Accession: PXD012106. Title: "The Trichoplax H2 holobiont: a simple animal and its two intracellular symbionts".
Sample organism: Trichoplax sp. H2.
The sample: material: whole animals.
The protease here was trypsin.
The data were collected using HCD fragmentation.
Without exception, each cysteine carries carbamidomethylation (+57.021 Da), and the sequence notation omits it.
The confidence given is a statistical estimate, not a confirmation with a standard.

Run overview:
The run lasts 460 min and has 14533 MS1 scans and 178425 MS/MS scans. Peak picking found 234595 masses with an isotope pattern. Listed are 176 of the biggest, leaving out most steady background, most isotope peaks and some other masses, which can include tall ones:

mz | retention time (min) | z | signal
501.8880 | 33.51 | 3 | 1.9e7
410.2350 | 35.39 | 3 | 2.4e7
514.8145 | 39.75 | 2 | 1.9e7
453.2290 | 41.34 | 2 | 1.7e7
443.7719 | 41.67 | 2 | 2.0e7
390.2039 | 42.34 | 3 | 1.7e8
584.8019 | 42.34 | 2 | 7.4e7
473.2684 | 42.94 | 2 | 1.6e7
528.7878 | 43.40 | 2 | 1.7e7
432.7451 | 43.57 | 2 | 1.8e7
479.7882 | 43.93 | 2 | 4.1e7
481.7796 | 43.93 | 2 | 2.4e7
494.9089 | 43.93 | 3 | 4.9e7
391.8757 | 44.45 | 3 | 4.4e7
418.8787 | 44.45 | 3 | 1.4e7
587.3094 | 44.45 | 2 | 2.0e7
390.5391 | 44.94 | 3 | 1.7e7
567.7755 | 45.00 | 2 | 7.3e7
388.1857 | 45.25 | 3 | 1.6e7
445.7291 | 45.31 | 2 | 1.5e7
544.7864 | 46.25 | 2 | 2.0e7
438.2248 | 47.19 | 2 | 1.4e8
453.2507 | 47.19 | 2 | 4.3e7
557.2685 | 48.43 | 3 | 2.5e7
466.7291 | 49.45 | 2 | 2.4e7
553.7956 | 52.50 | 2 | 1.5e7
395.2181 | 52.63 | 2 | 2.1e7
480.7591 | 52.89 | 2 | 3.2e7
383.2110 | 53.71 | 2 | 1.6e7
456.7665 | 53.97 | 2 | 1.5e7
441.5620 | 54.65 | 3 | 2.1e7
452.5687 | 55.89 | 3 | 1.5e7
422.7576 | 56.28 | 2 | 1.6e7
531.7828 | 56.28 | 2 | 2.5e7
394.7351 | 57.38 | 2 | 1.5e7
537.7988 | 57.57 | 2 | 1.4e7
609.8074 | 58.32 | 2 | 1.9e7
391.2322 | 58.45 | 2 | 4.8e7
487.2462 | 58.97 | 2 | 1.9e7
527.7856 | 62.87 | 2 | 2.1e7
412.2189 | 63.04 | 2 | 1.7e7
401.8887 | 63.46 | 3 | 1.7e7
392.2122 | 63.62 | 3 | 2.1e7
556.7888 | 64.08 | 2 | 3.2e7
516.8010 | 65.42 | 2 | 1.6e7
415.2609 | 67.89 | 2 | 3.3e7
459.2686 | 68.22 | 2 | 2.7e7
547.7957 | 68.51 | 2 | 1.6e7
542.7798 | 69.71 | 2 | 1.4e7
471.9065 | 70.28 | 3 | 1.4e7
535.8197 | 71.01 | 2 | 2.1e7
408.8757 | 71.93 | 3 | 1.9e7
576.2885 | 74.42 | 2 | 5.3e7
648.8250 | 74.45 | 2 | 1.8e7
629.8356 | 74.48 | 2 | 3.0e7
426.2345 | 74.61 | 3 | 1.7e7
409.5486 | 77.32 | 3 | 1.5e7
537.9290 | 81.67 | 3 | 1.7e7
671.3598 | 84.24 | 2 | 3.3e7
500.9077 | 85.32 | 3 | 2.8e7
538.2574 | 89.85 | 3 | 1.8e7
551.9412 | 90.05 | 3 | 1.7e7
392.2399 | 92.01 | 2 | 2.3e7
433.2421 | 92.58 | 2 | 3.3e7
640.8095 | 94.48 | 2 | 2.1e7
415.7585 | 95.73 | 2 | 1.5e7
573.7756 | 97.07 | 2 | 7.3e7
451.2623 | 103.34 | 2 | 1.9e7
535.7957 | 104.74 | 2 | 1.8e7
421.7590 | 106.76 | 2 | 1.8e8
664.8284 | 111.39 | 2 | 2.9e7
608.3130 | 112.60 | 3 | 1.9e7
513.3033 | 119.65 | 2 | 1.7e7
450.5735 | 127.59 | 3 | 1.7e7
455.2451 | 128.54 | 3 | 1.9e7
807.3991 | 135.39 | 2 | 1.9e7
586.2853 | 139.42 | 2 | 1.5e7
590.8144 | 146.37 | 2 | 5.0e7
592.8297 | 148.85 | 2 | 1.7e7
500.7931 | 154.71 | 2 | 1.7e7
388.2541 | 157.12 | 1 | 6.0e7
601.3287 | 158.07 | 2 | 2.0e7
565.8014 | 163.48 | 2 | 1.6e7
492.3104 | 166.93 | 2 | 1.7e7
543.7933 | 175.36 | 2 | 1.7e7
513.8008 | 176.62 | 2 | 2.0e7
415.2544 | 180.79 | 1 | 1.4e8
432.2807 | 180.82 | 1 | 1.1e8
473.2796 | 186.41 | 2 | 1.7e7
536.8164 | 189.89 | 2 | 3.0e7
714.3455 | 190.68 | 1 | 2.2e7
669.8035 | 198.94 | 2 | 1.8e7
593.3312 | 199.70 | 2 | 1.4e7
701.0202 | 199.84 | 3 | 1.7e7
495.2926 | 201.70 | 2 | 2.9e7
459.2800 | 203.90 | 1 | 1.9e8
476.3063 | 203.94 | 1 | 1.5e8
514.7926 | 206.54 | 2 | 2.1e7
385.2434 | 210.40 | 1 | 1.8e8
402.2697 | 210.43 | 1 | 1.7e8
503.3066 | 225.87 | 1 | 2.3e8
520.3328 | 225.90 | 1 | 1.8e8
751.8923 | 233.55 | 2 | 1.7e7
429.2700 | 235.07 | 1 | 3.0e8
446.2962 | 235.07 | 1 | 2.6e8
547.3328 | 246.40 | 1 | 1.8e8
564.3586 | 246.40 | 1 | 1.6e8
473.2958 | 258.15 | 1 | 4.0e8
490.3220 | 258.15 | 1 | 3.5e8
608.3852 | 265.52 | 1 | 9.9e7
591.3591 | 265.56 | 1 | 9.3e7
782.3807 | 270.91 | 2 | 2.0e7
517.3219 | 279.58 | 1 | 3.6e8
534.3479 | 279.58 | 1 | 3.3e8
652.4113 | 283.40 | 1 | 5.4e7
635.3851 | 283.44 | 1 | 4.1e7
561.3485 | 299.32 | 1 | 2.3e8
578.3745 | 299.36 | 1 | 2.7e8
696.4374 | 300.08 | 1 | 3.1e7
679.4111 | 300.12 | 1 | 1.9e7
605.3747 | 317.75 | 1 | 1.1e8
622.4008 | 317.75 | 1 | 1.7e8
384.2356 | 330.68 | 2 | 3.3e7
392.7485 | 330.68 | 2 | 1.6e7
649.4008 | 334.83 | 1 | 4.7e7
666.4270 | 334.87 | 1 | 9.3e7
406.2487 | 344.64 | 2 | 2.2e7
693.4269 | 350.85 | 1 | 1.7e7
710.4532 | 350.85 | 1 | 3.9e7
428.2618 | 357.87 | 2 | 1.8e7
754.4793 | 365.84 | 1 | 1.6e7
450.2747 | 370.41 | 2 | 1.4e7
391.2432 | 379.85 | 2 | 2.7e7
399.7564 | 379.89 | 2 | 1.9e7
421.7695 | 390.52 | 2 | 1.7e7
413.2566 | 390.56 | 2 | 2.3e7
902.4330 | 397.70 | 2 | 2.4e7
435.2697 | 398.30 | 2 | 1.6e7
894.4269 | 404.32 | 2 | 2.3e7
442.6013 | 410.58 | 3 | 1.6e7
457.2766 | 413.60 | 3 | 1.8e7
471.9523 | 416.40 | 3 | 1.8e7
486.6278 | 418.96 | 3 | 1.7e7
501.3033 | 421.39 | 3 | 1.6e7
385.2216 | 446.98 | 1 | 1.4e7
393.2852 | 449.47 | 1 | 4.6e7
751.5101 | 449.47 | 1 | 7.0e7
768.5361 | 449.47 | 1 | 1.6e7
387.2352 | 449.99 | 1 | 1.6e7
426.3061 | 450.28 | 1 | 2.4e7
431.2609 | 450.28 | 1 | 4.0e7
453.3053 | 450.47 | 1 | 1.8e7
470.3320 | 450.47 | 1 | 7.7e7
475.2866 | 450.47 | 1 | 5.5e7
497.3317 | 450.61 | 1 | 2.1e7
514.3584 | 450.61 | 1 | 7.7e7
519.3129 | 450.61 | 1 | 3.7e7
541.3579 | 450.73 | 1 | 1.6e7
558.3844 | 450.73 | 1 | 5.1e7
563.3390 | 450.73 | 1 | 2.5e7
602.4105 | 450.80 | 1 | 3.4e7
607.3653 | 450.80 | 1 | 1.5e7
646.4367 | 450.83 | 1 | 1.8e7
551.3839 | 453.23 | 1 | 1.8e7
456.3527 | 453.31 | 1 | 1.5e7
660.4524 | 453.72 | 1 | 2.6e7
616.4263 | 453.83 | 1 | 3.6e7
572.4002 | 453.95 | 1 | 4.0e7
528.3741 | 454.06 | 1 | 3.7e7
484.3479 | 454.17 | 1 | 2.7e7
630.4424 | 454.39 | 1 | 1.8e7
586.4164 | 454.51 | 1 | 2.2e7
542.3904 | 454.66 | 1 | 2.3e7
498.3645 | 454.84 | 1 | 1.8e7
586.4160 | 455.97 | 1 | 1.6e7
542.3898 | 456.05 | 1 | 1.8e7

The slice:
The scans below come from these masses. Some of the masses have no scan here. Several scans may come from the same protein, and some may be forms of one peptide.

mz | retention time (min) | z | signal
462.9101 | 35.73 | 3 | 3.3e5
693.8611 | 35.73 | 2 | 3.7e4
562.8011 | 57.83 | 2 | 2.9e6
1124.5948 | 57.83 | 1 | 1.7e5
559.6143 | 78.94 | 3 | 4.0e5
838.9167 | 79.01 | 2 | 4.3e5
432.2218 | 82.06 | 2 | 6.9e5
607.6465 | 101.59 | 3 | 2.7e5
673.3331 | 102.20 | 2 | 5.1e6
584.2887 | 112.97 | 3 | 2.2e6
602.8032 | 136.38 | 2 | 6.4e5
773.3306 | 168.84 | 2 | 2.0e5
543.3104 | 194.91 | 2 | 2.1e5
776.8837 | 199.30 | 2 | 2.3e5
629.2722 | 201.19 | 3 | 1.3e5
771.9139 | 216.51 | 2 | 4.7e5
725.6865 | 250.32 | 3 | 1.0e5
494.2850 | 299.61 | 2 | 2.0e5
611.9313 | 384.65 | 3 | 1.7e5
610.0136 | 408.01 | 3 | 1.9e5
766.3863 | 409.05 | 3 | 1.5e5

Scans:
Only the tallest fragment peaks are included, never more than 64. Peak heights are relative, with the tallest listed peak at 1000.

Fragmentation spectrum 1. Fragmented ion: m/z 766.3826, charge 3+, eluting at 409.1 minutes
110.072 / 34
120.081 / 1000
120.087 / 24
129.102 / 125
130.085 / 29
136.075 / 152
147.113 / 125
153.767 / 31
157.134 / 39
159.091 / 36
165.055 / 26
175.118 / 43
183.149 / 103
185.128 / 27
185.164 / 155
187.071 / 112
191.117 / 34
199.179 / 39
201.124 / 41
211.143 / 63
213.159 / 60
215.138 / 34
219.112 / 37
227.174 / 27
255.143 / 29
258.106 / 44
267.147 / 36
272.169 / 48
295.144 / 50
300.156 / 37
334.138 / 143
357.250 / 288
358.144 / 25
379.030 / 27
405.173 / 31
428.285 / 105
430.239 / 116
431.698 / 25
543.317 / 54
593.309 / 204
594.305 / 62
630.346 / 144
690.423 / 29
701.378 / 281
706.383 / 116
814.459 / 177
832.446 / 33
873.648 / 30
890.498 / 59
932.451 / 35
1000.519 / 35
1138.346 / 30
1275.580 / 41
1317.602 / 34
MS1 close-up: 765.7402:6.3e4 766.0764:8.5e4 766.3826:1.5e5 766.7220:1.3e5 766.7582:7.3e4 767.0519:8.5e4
Matched peaks: 120.081 -> imm. F, 129.102 -> y1-H2O, 130.085 -> y1-NH3, 147.113 -> y1, 157.134 -> int. AI-CO, 183.149 -> int. PL-CO, 185.128 -> int. AI, 185.164 -> int. LV-CO, 187.071 -> int. AD, 191.117 -> int. AF-CO, 201.124 -> b2, 211.143 -> int. PL, 213.159 -> int. LV, 219.112 -> int. AF, 258.106 -> int. ADA, 267.147 -> int. FF-CO, 295.144 -> int. FF, 300.156 -> int. DAI, 334.138 -> int. FAD, 357.250 -> y3, 428.285 -> y4, 543.317 -> y5, 630.346 -> y6, 701.378 -> y7, 814.459 -> y8, 932.451 -> b9, 1000.519 -> y10
Interpretation: LSSNSCLVAFFADAIASDAPLK
Posterior probability: 90%
From: Protein XRP2 (TRIADDRAFT_18240, B3RKH3, Trichoplax adhaerens)

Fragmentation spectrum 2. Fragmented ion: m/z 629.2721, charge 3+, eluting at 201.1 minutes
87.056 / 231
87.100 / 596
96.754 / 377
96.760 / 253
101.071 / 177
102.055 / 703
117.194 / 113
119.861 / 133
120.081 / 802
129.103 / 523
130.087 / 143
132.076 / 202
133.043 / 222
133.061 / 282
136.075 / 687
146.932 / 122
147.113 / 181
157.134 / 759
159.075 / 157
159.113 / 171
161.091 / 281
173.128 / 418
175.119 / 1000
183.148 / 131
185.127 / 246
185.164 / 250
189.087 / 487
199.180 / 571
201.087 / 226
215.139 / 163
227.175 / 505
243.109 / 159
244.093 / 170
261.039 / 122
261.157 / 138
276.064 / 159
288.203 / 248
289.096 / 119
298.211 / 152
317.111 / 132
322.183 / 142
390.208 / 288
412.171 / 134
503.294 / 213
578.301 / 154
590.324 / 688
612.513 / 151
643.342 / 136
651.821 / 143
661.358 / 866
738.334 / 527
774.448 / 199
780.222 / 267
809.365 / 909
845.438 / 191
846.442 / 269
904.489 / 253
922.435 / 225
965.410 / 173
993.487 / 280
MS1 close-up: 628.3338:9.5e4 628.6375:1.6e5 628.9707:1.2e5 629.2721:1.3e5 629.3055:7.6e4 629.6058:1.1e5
Matched peaks: 101.071 -> imm. Q, 120.081 -> imm. F, 133.043 -> imm. C(cam), 175.119 -> y1, 276.064 -> b2, 298.211 -> int. IAL, 322.183 -> y2, 578.301 -> y4, 738.334 -> y5, 780.222 -> b6, 809.365 -> y6, 922.435 -> y7, 993.487 -> y8
Interpretation: DCTDCQIALACQQFR
Posterior probability: 99%
From: Protein XRP2 (TRIADDRAFT_18240, B3RKH3, Trichoplax adhaerens)

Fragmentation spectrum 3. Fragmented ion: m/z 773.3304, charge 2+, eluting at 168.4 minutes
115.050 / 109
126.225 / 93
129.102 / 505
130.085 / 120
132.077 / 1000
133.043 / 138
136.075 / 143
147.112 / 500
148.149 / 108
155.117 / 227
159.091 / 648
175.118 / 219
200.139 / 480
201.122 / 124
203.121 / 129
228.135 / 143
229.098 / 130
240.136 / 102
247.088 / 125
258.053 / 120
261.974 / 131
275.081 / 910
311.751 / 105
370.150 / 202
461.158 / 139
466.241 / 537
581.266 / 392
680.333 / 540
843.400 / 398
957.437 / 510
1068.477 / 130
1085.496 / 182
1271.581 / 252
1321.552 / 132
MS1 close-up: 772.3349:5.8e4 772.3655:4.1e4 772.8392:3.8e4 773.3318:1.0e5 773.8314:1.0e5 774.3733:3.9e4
Matched peaks: 133.043 -> imm. C(cam), 136.075 -> imm. Y, 159.091 -> imm. W, 175.118 -> y1, 247.088 -> a2, 258.053 -> b2-NH3, 275.081 -> b2, 461.158 -> b3, 466.241 -> y3, 581.266 -> y4, 680.333 -> y5, 843.400 -> y6, 957.437 -> y7, 1068.477 -> y8-NH3, 1085.496 -> y8, 1271.581 -> y9
Interpretation: NCWQNYVDYQR
Posterior probability: 99%
From: Cytochrome c oxidase subunit (TRIADDRAFT_21297, B3RMH5, Trichoplax adhaerens)

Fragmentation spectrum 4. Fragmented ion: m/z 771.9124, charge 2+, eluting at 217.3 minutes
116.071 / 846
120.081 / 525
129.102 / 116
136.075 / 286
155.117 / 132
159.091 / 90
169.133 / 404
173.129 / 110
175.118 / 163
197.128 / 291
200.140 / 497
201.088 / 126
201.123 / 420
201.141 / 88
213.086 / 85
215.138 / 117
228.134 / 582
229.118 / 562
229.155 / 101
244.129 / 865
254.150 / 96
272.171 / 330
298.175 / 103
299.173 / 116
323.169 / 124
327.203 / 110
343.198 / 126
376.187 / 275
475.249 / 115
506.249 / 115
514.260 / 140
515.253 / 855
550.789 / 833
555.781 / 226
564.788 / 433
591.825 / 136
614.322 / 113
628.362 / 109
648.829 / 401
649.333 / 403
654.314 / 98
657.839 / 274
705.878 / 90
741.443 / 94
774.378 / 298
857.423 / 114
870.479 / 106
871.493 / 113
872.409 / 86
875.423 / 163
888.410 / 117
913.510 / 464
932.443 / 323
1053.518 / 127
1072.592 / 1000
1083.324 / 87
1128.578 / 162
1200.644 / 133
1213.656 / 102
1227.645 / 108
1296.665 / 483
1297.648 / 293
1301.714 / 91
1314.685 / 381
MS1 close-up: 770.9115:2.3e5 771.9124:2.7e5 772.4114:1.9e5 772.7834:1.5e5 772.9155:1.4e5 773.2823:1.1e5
Matched peaks: 116.071 -> y1, 136.075 -> imm. Y, 169.133 -> int. PV-CO, 197.128 -> int. PV, 201.123 -> a2, 229.118 -> b2, 229.155 -> y2, 254.150 -> int. GPV, 298.175 -> y3-H2O, 506.249 -> b9-H2O++, 514.260 -> b4, 515.253 -> b9++, 555.781 -> b10-H2O++, 564.788 -> b10++, 614.322 -> b11++, 648.829 -> b12-H2O++, 649.333 -> b12-NH3++, 657.839 -> b12++, 774.378 -> b6, 857.423 -> b7-H2O, 875.423 -> b7, 932.443 -> b8, 1128.578 -> b10, 1227.645 -> b11, 1296.665 -> b12-H2O, 1297.648 -> b12-NH3, 1314.685 -> b12
Interpretation: VEREPYTGPVVSIP
Posterior probability: 99%
From: dihydropyrimidinase (TRIADDRAFT_63495, B3RL36, Trichoplax adhaerens)

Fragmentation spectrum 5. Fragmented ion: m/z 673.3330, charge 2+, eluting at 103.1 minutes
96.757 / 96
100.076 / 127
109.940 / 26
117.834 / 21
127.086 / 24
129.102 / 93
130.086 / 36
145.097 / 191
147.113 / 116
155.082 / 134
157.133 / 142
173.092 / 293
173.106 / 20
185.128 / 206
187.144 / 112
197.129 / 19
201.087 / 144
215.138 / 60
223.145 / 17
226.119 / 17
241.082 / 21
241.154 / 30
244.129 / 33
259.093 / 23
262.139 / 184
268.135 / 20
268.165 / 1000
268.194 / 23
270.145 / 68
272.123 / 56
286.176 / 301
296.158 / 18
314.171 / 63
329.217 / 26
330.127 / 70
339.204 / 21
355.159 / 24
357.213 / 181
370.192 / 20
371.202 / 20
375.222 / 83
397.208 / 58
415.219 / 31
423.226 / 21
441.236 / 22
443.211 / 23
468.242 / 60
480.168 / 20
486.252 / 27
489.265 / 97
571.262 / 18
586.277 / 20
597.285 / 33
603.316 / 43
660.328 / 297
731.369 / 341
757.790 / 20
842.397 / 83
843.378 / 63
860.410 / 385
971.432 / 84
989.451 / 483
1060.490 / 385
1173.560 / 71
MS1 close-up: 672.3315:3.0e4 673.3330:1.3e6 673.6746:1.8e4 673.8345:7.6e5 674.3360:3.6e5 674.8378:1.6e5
Matched peaks: 129.102 -> y1-H2O, 130.086 -> y1-NH3, 145.097 -> a2, 147.113 -> y1, 155.082 -> b2-H2O, 157.133 -> int. LA-CO, 173.092 -> b2, 185.128 -> int. LA, 187.144 -> int. TL-CO, 197.129 -> int. TL-H2O, 201.087 -> int. AE, 215.138 -> int. TL, 241.082 -> int. EE-H2O, 244.129 -> y2-H2O, 259.093 -> int. EE, 262.139 -> y2, 268.165 -> b3-H2O, 286.176 -> b3, 296.158 -> int. LAE-H2O, 314.171 -> int. LAE, 329.217 -> a4, 330.127 -> int. AEE, 339.204 -> b4-H2O, 357.213 -> b4, 375.222 -> y3, 415.219 -> int. TLAE, 443.211 -> int. LAEE, 468.242 -> b5-H2O, 486.252 -> b5, 489.265 -> y4, 586.277 -> y5-NH3, 597.285 -> b6-H2O, 603.316 -> y5, 660.328 -> y6, 731.369 -> y7, 842.397 -> y8-H2O, 843.378 -> y8-NH3, 860.410 -> y8, 971.432 -> b10, 989.451 -> y9, 1060.490 -> y10, 1173.560 -> y11
Interpretation: ATLAEEAGNNLDK
Posterior probability: 75%
Other candidates: something else, probability 25%

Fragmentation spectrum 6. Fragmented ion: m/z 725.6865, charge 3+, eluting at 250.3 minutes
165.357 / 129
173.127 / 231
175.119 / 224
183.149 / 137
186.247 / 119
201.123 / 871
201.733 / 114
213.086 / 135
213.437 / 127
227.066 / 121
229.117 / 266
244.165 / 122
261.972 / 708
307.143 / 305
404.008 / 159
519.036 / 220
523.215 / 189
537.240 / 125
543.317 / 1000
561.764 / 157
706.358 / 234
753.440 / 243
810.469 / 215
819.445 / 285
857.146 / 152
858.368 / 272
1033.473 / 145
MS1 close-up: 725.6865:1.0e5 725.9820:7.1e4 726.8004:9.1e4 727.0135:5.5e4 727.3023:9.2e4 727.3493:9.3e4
Matched peaks: none
Interpretation: no peptide assigned

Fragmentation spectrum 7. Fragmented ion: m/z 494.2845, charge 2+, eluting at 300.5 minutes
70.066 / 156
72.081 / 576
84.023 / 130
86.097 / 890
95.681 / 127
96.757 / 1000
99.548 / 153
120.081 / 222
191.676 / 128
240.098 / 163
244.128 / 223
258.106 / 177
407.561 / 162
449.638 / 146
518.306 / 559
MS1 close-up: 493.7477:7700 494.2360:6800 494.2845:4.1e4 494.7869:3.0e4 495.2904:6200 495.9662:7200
Matched peaks: 70.066 -> imm. P, 72.081 -> imm. V, 86.097 -> imm. L/I, 120.081 -> imm. F, 240.098 -> b3-H2O, 244.128 -> int. SGV, 258.106 -> b3, 518.306 -> y4
Interpretation: (+42.01)-ASGVLPFVR
Posterior probability: 90%
From: Gelsolin-like domain-containing protein (TRIADDRAFT_31139, B3S8E5, Trichoplax adhaerens)

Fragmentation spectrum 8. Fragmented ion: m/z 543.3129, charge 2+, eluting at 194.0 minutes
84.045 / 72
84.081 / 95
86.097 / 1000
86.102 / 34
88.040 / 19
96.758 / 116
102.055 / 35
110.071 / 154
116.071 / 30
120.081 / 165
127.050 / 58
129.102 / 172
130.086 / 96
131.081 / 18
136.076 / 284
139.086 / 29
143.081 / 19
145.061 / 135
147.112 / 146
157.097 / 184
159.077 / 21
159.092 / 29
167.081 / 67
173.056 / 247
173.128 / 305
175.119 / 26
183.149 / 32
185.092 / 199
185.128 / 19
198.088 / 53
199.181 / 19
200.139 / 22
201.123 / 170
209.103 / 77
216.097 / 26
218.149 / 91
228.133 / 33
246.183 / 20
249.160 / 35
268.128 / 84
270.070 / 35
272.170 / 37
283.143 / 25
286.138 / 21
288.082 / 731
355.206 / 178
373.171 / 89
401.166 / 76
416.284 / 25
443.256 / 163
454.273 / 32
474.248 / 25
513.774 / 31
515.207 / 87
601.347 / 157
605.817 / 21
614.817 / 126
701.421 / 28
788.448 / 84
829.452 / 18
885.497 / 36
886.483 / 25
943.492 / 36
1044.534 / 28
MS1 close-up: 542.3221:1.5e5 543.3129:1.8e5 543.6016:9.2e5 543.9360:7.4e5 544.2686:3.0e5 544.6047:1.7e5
Matched peaks: 84.081 -> imm. K-NH3, 86.097 -> imm. L/I, 88.040 -> imm. D, 129.102 -> y1-H2O, 130.086 -> y1-NH3, 147.112 -> y1, 173.128 -> a2, 201.123 -> b2, 246.183 -> y2, 286.138 -> int. GID, 373.171 -> int. SGID, 416.284 -> y4, 443.256 -> y9++, 701.421 -> y7, 788.448 -> y8, 885.497 -> y9
Interpretation: SLPSGIDGLVK
Posterior probability: 99%
From: Gelsolin-like domain-containing protein (TRIADDRAFT_31139, B3S8E5, Trichoplax adhaerens)

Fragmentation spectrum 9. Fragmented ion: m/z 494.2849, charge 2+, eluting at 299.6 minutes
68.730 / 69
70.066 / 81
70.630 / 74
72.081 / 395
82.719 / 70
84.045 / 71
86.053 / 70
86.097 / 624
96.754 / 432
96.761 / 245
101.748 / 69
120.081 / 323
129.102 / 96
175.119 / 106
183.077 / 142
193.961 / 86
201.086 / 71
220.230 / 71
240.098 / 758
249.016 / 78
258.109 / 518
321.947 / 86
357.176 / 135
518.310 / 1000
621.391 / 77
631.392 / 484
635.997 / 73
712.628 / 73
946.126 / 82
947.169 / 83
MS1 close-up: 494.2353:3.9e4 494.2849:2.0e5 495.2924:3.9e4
Matched peaks: 70.066 -> imm. P, 72.081 -> imm. V, 86.097 -> imm. L/I, 120.081 -> imm. F, 175.119 -> y1, 183.077 -> b2-H2O, 201.086 -> b2, 240.098 -> b3-H2O, 258.109 -> b3, 357.176 -> b4, 518.310 -> y4, 631.392 -> y5
Interpretation: (+42.01)-ASGVLPFVR
Posterior probability: 99%
From: Gelsolin-like domain-containing protein (TRIADDRAFT_31139, B3S8E5, Trichoplax adhaerens)

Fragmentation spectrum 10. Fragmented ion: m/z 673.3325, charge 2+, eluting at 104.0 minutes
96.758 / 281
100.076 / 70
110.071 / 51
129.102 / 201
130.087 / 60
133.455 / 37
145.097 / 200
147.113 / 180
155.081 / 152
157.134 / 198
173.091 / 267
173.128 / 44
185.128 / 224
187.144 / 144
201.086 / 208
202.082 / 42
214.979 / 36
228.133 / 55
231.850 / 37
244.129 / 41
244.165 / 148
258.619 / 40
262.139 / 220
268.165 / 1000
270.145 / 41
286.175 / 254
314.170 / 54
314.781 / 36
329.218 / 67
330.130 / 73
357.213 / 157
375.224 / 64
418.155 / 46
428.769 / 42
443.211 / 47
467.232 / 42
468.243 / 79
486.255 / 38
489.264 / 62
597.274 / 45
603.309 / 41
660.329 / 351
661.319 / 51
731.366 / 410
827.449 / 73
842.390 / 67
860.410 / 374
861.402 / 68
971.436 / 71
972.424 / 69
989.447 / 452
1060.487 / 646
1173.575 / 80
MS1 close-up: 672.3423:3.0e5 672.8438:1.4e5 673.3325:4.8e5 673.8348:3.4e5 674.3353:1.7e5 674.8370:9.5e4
Matched peaks: 129.102 -> y1-H2O, 130.087 -> y1-NH3, 145.097 -> a2, 147.113 -> y1, 155.081 -> b2-H2O, 157.134 -> int. LA-CO, 173.091 -> b2, 185.128 -> int. LA, 201.086 -> int. AE, 228.133 -> int. NL, 244.129 -> y2-H2O, 262.139 -> y2, 268.165 -> b3-H2O, 286.175 -> b3, 314.170 -> int. LAE, 329.218 -> a4, 330.130 -> int. AEE, 357.213 -> b4, 375.224 -> y3, 443.211 -> int. LAEE, 468.243 -> b5-H2O, 486.255 -> b5, 489.264 -> y4, 603.309 -> y5, 660.329 -> y6, 731.366 -> y7, 860.410 -> y8, 971.436 -> b10, 972.424 -> y9-NH3, 989.447 -> y9, 1060.487 -> y10, 1173.575 -> y11
Interpretation: ATLAEEAGNNLDK
Posterior probability: 75%
Other candidates: something else, probability 25%

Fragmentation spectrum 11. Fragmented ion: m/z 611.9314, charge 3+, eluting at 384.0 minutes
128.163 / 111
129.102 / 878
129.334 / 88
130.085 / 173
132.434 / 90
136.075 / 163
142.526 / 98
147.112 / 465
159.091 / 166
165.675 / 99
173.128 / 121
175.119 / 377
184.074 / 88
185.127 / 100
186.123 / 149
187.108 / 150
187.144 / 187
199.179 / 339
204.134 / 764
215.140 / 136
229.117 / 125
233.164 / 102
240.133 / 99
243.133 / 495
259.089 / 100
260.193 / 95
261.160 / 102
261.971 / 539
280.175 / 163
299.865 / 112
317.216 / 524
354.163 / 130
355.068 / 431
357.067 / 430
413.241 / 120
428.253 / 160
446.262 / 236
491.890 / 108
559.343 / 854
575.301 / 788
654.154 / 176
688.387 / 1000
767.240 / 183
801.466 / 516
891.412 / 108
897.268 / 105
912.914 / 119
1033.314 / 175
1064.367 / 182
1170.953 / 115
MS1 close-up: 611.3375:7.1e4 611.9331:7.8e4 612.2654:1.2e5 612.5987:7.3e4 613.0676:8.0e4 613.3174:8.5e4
Matched peaks: none
Interpretation: no peptide assigned

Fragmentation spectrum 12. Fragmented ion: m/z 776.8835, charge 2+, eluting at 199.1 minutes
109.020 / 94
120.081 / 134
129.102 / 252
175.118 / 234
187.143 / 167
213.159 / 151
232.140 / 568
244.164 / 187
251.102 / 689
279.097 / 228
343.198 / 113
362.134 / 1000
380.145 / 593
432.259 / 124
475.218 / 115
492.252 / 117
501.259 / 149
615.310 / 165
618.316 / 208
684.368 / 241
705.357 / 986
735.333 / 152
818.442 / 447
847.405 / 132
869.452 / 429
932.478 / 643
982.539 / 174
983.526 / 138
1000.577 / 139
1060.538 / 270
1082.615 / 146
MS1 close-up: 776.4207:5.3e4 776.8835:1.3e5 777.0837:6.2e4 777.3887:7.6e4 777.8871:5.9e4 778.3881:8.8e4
Matched peaks: 175.118 -> y1, 232.140 -> y2, 251.102 -> a2, 279.097 -> b2, 343.198 -> int. TLQ, 362.134 -> b3-H2O, 380.145 -> b3, 432.259 -> y4, 475.218 -> b4-H2O, 618.316 -> y6, 705.357 -> y7, 735.333 -> b6, 818.442 -> y8, 932.478 -> y9, 1060.538 -> y10
Interpretation: DYTLQNLSGETVGR
Posterior probability: 99%
From: Protein XRP2 (TRIADDRAFT_18240, B3RKH3, Trichoplax adhaerens)

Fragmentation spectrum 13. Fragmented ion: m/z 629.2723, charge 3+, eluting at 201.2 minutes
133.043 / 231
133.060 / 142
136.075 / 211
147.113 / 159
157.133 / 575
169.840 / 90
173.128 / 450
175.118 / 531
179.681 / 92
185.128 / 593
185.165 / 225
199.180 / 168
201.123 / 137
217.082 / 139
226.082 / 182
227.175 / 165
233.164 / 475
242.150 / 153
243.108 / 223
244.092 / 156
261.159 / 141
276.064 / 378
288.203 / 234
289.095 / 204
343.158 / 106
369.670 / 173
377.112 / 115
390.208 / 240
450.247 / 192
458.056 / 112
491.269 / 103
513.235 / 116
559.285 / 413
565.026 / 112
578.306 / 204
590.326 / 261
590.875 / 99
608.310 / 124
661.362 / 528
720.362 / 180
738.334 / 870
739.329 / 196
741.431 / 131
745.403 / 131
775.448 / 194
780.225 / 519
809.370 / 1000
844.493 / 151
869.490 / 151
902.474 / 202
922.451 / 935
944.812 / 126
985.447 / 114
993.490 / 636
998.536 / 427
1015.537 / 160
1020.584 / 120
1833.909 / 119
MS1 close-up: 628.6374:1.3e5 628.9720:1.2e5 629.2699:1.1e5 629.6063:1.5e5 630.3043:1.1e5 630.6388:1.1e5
Same precursor as scan 2 and at about the same time. Shared peaks include scan 2's b2, b6, y1, y4, y5, y6, y7 and y8.
Matched peaks: 133.043 -> imm. C(cam), 175.118 -> y1, 276.064 -> b2, 369.670 -> y5++, 377.112 -> b3, 450.247 -> y3, 578.306 -> y4, 738.334 -> y5, 780.225 -> b6, 809.370 -> y6, 922.451 -> y7, 993.490 -> y8
Interpretation: DCTDCQIALACQQFR
Posterior probability: 99%
From: Protein XRP2 (TRIADDRAFT_18240, B3RKH3, Trichoplax adhaerens)

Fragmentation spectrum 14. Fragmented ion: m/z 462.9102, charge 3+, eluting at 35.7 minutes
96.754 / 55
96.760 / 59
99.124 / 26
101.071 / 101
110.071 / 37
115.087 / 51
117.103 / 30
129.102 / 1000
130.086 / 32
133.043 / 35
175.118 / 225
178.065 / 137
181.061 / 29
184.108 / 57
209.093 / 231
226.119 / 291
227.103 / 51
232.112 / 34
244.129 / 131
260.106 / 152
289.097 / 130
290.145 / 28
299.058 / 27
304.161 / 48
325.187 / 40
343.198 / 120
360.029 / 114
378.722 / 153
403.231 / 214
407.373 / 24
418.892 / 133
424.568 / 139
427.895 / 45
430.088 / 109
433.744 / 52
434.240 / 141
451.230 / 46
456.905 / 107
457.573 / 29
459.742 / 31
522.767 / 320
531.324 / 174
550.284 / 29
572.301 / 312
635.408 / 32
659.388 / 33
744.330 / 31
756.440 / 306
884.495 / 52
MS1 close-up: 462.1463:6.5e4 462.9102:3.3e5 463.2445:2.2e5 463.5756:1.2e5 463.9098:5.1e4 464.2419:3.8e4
Matched peaks: 101.071 -> imm. Q, 133.043 -> imm. C(cam), 175.118 -> y1, 226.119 -> b2-H2O, 227.103 -> b2-NH3, 232.112 -> int. VC-CO, 244.129 -> b2, 260.106 -> int. VC, 289.097 -> int. CQ, 304.161 -> y2, 325.187 -> b3-H2O, 343.198 -> b3, 378.722 -> y6++, 403.231 -> y3, 424.568 -> y10+++, 433.744 -> y7-H2O++, 434.240 -> y7-NH3++, 456.905 -> p-H2O+++, 522.767 -> y8++, 531.324 -> y4, 572.301 -> y9++, 659.388 -> y5, 756.440 -> y6, 884.495 -> y7
Interpretation: DKVCQPQKVER
Posterior probability: 99%
From: dihydropyrimidinase (TRIADDRAFT_63495, B3RL36, Trichoplax adhaerens)

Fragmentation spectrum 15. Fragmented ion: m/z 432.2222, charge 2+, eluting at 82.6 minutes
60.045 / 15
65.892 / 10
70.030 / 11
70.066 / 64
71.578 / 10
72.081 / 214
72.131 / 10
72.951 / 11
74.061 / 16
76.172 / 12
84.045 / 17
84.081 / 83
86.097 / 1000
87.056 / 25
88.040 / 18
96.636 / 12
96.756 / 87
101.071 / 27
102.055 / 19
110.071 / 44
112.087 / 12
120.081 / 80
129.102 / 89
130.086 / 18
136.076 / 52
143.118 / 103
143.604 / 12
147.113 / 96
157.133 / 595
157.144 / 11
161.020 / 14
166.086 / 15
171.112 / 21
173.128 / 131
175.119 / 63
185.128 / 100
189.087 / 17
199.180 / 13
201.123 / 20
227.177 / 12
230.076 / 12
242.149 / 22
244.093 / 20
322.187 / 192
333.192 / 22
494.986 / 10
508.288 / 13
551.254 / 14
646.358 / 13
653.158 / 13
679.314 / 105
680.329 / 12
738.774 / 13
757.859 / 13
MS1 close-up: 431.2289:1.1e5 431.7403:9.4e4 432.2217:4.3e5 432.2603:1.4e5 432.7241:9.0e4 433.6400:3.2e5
Matched peaks: 86.097 -> imm. L/I, 87.056 -> imm. N, 88.040 -> imm. D, 112.087 -> imm. R-NH3, 120.081 -> imm. F, 143.118 -> int. LG-CO, 157.133 -> a2, 171.112 -> int. LG, 175.119 -> y1, 185.128 -> b2, 230.076 -> int. ND, 242.149 -> b3, 322.187 -> y2, 551.254 -> y4, 679.314 -> y6
Interpretation: ALGANDFR
Posterior probability: 95%
From: dihydropyrimidinase (TRIADDRAFT_63495, B3RL36, Trichoplax adhaerens)

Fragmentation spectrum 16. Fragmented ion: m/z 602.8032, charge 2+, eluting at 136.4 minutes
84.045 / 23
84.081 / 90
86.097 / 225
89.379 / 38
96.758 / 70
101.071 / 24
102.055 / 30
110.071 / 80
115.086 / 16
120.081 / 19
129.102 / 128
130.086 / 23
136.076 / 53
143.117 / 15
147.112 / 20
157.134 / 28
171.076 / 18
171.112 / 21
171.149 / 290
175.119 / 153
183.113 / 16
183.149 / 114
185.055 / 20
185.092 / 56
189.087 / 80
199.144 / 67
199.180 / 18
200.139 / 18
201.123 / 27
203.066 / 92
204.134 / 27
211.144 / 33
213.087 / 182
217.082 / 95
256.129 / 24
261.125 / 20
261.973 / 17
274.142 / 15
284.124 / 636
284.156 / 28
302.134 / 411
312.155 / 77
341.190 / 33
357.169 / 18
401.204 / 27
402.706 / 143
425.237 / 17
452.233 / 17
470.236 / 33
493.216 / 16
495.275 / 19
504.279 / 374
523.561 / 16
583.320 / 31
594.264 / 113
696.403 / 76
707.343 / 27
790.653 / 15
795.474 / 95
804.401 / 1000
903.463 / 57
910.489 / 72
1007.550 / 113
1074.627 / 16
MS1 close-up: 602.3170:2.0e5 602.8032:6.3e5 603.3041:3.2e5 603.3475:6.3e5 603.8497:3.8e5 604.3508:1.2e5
Matched peaks: 86.097 -> imm. L/I, 175.119 -> y1, 183.149 -> int. PI-CO, 185.055 -> b2-H2O, 203.066 -> b2, 211.144 -> int. PI, 274.142 -> a3, 284.124 -> b3-H2O, 302.134 -> b3, 401.204 -> b4, 402.706 -> y7++, 452.233 -> y8++, 493.216 -> y4, 594.264 -> y5, 707.343 -> y6, 804.401 -> y7, 903.463 -> y8
Interpretation: DSVVPITTGCR
Posterior probability: 99%
From: Protein XRP2 (TRIADDRAFT_18240, B3RKH3, Trichoplax adhaerens)
Apparently also in the isolation window: VVPDVLLEHGK [z=2] - 147.112 -> y1, 199.144 -> b2, 204.134 -> y2, 341.190 -> y3, 470.236 -> y4, 583.320 -> y5, 696.403 -> y6, 795.474 -> y7, 1007.550 -> y9

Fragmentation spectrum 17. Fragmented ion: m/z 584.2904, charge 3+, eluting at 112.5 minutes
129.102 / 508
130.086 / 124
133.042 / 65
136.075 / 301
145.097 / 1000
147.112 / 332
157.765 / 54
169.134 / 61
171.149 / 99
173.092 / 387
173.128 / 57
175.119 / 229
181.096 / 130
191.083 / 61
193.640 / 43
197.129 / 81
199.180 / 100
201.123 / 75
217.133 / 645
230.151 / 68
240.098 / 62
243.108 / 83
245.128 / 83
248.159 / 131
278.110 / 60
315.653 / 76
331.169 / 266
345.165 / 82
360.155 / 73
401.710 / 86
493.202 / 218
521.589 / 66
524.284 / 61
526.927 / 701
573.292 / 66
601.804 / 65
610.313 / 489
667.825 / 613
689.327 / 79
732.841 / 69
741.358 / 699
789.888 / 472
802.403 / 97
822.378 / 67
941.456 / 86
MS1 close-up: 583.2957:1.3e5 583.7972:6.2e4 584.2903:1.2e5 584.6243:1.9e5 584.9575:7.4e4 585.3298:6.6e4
Matched peaks: 129.102 -> y1-H2O, 130.086 -> y1-NH3, 145.097 -> a2, 147.112 -> y1, 173.092 -> b2, 217.133 -> int. PF-CO, 230.151 -> y2-H2O, 243.108 -> int. NQ, 245.128 -> int. PF, 248.159 -> y2, 360.155 -> int. PFD, 401.710 -> y7++, 526.927 -> y13+++, 573.292 -> y5-H2O, 601.804 -> y10-NH3++, 610.313 -> y10++, 667.825 -> y11++, 732.841 -> y12-NH3++, 741.358 -> y12++, 789.888 -> y13++, 802.403 -> y7
Interpretation: TAPFDNRFPNTNQTK
Posterior probability: 99%
From: Cytochrome c oxidase subunit (TRIADDRAFT_21297, B3RMH5, Trichoplax adhaerens)

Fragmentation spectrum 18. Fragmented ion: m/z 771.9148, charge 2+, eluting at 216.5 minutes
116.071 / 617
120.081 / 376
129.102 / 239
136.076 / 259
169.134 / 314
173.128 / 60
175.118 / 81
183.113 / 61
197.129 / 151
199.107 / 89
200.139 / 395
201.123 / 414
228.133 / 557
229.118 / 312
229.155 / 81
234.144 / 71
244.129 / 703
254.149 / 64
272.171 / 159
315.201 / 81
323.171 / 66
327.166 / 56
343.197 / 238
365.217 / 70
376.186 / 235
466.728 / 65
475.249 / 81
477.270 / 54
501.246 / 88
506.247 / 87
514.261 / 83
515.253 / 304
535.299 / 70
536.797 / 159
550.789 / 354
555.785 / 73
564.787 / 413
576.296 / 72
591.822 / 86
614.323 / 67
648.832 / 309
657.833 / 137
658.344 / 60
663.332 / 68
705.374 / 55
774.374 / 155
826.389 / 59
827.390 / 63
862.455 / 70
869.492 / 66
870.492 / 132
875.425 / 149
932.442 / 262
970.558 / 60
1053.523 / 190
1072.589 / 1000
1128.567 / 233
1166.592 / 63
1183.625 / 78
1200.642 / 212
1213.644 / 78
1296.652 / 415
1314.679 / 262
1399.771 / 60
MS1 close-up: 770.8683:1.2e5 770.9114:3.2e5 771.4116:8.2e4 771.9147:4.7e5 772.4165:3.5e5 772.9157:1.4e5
Same precursor as scan 4. The peaks in common include that scan's b9++, b10, b10++, b11++, b12, b12++, y1 and y2.
Matched peaks: 116.071 -> y1, 136.076 -> imm. Y, 201.123 -> a2, 229.118 -> b2, 229.155 -> y2, 254.149 -> int. GPV, 466.728 -> b8++, 506.247 -> b9-H2O++, 514.261 -> b4, 515.253 -> b9++, 555.785 -> b10-H2O++, 564.787 -> b10++, 614.323 -> b11++, 648.832 -> b12-H2O++, 657.833 -> b12++, 705.374 -> b13-H2O++, 774.374 -> b6, 875.425 -> b7, 932.442 -> b8, 1128.567 -> b10, 1296.652 -> b12-H2O, 1314.679 -> b12
Interpretation: VEREPYTGPVVSIP
Posterior probability: 99%
From: dihydropyrimidinase (TRIADDRAFT_63495, B3RL36, Trichoplax adhaerens)

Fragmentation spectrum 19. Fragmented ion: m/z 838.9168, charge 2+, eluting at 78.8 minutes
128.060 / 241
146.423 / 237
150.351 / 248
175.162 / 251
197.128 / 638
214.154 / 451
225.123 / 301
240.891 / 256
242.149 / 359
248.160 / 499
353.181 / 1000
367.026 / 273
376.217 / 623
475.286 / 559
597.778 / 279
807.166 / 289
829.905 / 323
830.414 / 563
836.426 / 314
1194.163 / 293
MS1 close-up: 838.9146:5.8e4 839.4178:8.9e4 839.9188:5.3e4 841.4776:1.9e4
Matched peaks: 214.154 -> a2, 225.123 -> b2-NH3, 242.149 -> b2, 248.160 -> y2, 353.181 -> b3-NH3, 376.217 -> y3, 475.286 -> y4, 829.905 -> p-H2O++, 830.414 -> p-NH3++
Interpretation: QLQQETNCTVVQTK
Posterior probability: 90%
From: Protein XRP2 (TRIADDRAFT_18240, B3RKH3, Trichoplax adhaerens)

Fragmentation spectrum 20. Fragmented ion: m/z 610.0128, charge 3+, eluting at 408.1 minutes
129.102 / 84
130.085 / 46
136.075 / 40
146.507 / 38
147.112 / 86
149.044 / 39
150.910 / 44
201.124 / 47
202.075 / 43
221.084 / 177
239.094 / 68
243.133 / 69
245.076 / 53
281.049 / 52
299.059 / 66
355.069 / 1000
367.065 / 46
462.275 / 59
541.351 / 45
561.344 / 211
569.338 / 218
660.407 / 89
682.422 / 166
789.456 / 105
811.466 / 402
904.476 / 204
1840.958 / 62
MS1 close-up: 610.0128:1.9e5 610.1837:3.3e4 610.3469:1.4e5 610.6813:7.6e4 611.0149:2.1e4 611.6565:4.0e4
Matched peaks: 129.102 -> y1-H2O, 130.085 -> y1-NH3, 147.112 -> y1, 243.133 -> int. IE, 245.076 -> int. DE, 462.275 -> y4, 561.344 -> y5, 569.338 -> b5, 660.407 -> y6, 682.422 -> b6, 789.456 -> y7, 811.466 -> b7, 904.476 -> y8
Interpretation: RIEGLLELDEVVAMLK
Posterior probability: 99%
From: UBX domain-containing protein (TRIADDRAFT_58970, B3S466, Trichoplax adhaerens)

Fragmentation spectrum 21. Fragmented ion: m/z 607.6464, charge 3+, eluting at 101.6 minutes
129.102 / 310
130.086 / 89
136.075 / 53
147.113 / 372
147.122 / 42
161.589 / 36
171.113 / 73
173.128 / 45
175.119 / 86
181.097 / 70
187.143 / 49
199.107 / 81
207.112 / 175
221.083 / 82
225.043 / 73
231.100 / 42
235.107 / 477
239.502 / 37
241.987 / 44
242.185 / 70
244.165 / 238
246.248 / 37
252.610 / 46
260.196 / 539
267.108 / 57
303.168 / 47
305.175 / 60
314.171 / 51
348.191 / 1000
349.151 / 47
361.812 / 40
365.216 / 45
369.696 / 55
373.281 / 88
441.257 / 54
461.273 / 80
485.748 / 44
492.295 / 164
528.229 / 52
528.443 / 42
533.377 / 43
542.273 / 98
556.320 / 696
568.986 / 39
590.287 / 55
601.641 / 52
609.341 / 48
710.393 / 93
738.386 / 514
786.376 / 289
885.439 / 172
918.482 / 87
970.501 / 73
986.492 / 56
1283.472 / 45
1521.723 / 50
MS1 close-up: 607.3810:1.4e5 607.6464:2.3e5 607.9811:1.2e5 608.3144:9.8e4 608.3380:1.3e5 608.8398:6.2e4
Matched peaks: 175.119 -> y1, 305.175 -> b6++, 369.696 -> b7++, 441.257 -> b4, 528.229 -> int. PTVDD, 542.273 -> y10++, 556.320 -> y5, 601.641 -> p-H2O+++, 609.341 -> b6, 710.393 -> a7, 738.386 -> b7, 786.376 -> y7, 885.439 -> y8, 918.482 -> b9-H2O, 986.492 -> y9
Interpretation: ANRVPAEPTVDDPNAVR
Posterior probability: 99%
From: UBX domain-containing protein (TRIADDRAFT_58970, B3S466, Trichoplax adhaerens)

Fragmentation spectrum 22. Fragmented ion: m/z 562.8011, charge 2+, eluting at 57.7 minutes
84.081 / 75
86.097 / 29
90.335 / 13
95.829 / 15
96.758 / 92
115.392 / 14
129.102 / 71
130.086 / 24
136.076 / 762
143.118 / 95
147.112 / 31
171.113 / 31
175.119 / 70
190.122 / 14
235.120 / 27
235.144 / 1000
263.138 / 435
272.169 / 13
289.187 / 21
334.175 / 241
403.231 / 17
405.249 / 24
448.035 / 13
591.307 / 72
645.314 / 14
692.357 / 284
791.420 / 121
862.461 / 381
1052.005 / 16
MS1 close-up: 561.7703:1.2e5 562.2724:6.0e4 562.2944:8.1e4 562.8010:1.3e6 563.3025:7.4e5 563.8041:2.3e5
Matched peaks: 84.081 -> imm. K-NH3, 129.102 -> y1-H2O, 130.086 -> y1-NH3, 136.076 -> imm. Y, 143.118 -> int. VA-CO, 147.112 -> y1, 171.113 -> int. VA, 235.144 -> a2, 263.138 -> b2, 289.187 -> y3, 334.175 -> b3, 403.231 -> y4, 591.307 -> y6, 692.357 -> y7, 791.420 -> y8, 862.461 -> y9
Interpretation: YVAVTSTNAAK
Posterior probability: 99%
From: dihydropyrimidinase (TRIADDRAFT_63495, B3RL36, Trichoplax adhaerens)

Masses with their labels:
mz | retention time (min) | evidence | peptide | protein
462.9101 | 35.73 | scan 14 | DKVCQPQKVER | dihydropyrimidinase (B3RL36)
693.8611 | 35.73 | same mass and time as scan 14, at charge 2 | DKVCQPQKVER | dihydropyrimidinase (B3RL36)
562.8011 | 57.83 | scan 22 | YVAVTSTNAAK | dihydropyrimidinase (B3RL36)
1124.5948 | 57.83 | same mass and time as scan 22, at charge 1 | YVAVTSTNAAK | dihydropyrimidinase (B3RL36)
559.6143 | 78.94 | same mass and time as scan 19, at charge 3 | QLQQETNCTVVQTK | Protein XRP2 (B3RKH3)
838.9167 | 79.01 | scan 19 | QLQQETNCTVVQTK | Protein XRP2 (B3RKH3)
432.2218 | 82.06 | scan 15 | ALGANDFR | dihydropyrimidinase (B3RL36)
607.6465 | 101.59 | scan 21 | ANRVPAEPTVDDPNAVR | UBX domain-containing protein (B3S466)
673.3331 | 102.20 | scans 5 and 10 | ATLAEEAGNNLDK (uncertain) | -
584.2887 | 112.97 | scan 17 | TAPFDNRFPNTNQTK | Cytochrome c oxidase subunit (B3RMH5)
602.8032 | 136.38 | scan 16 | DSVVPITTGCR | Protein XRP2 (B3RKH3)
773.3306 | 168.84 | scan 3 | NCWQNYVDYQR | Cytochrome c oxidase subunit (B3RMH5)
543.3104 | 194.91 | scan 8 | SLPSGIDGLVK | Gelsolin-like domain-containing protein (B3S8E5)
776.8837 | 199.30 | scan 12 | DYTLQNLSGETVGR | Protein XRP2 (B3RKH3)
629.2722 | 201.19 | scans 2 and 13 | DCTDCQIALACQQFR | Protein XRP2 (B3RKH3)
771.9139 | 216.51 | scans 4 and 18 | VEREPYTGPVVSIP | dihydropyrimidinase (B3RL36)
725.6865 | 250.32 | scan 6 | unknown | -
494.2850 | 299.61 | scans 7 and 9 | (+42.01)-ASGVLPFVR | Gelsolin-like domain-containing protein (B3S8E5)
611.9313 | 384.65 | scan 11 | unknown | -
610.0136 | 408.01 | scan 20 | RIEGLLELDEVVAMLK | UBX domain-containing protein (B3S466)
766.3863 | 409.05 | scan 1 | LSSNSCLVAFFADAIASDAPLK | Protein XRP2 (B3RKH3)

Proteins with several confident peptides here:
- Scans 1, 2, 12, 13, 16 and 19: 5 peptides of Protein XRP2 (TRIADDRAFT_18240, B3RKH3, Trichoplax adhaerens). These scans cover residues 34-47, 99-113, 213-223, 226-247 and 251-264 of its 345 residues.
- Scans 3 and 17: 2 peptides of Cytochrome c oxidase subunit (TRIADDRAFT_21297, B3RMH5, Trichoplax adhaerens). These scans cover residues 12-37 of its 81 residues.
- Scans 4, 14, 15, 18 and 22: 4 peptides of dihydropyrimidinase (TRIADDRAFT_63495, B3RL36, Trichoplax adhaerens). These scans cover residues 395-402, 433-443 and 539-560 of its 560 residues.
- Scans 7, 8 and 9: 2 peptides of Gelsolin-like domain-containing protein (TRIADDRAFT_31139, B3S8E5, Trichoplax adhaerens). These scans cover residues 2-10 and 282-292 of its 1244 residues.
- Scans 20 and 21: 2 peptides of UBX domain-containing protein (TRIADDRAFT_58970, B3S466, Trichoplax adhaerens). These scans cover residues 169-184 and 268-284 of its 364 residues.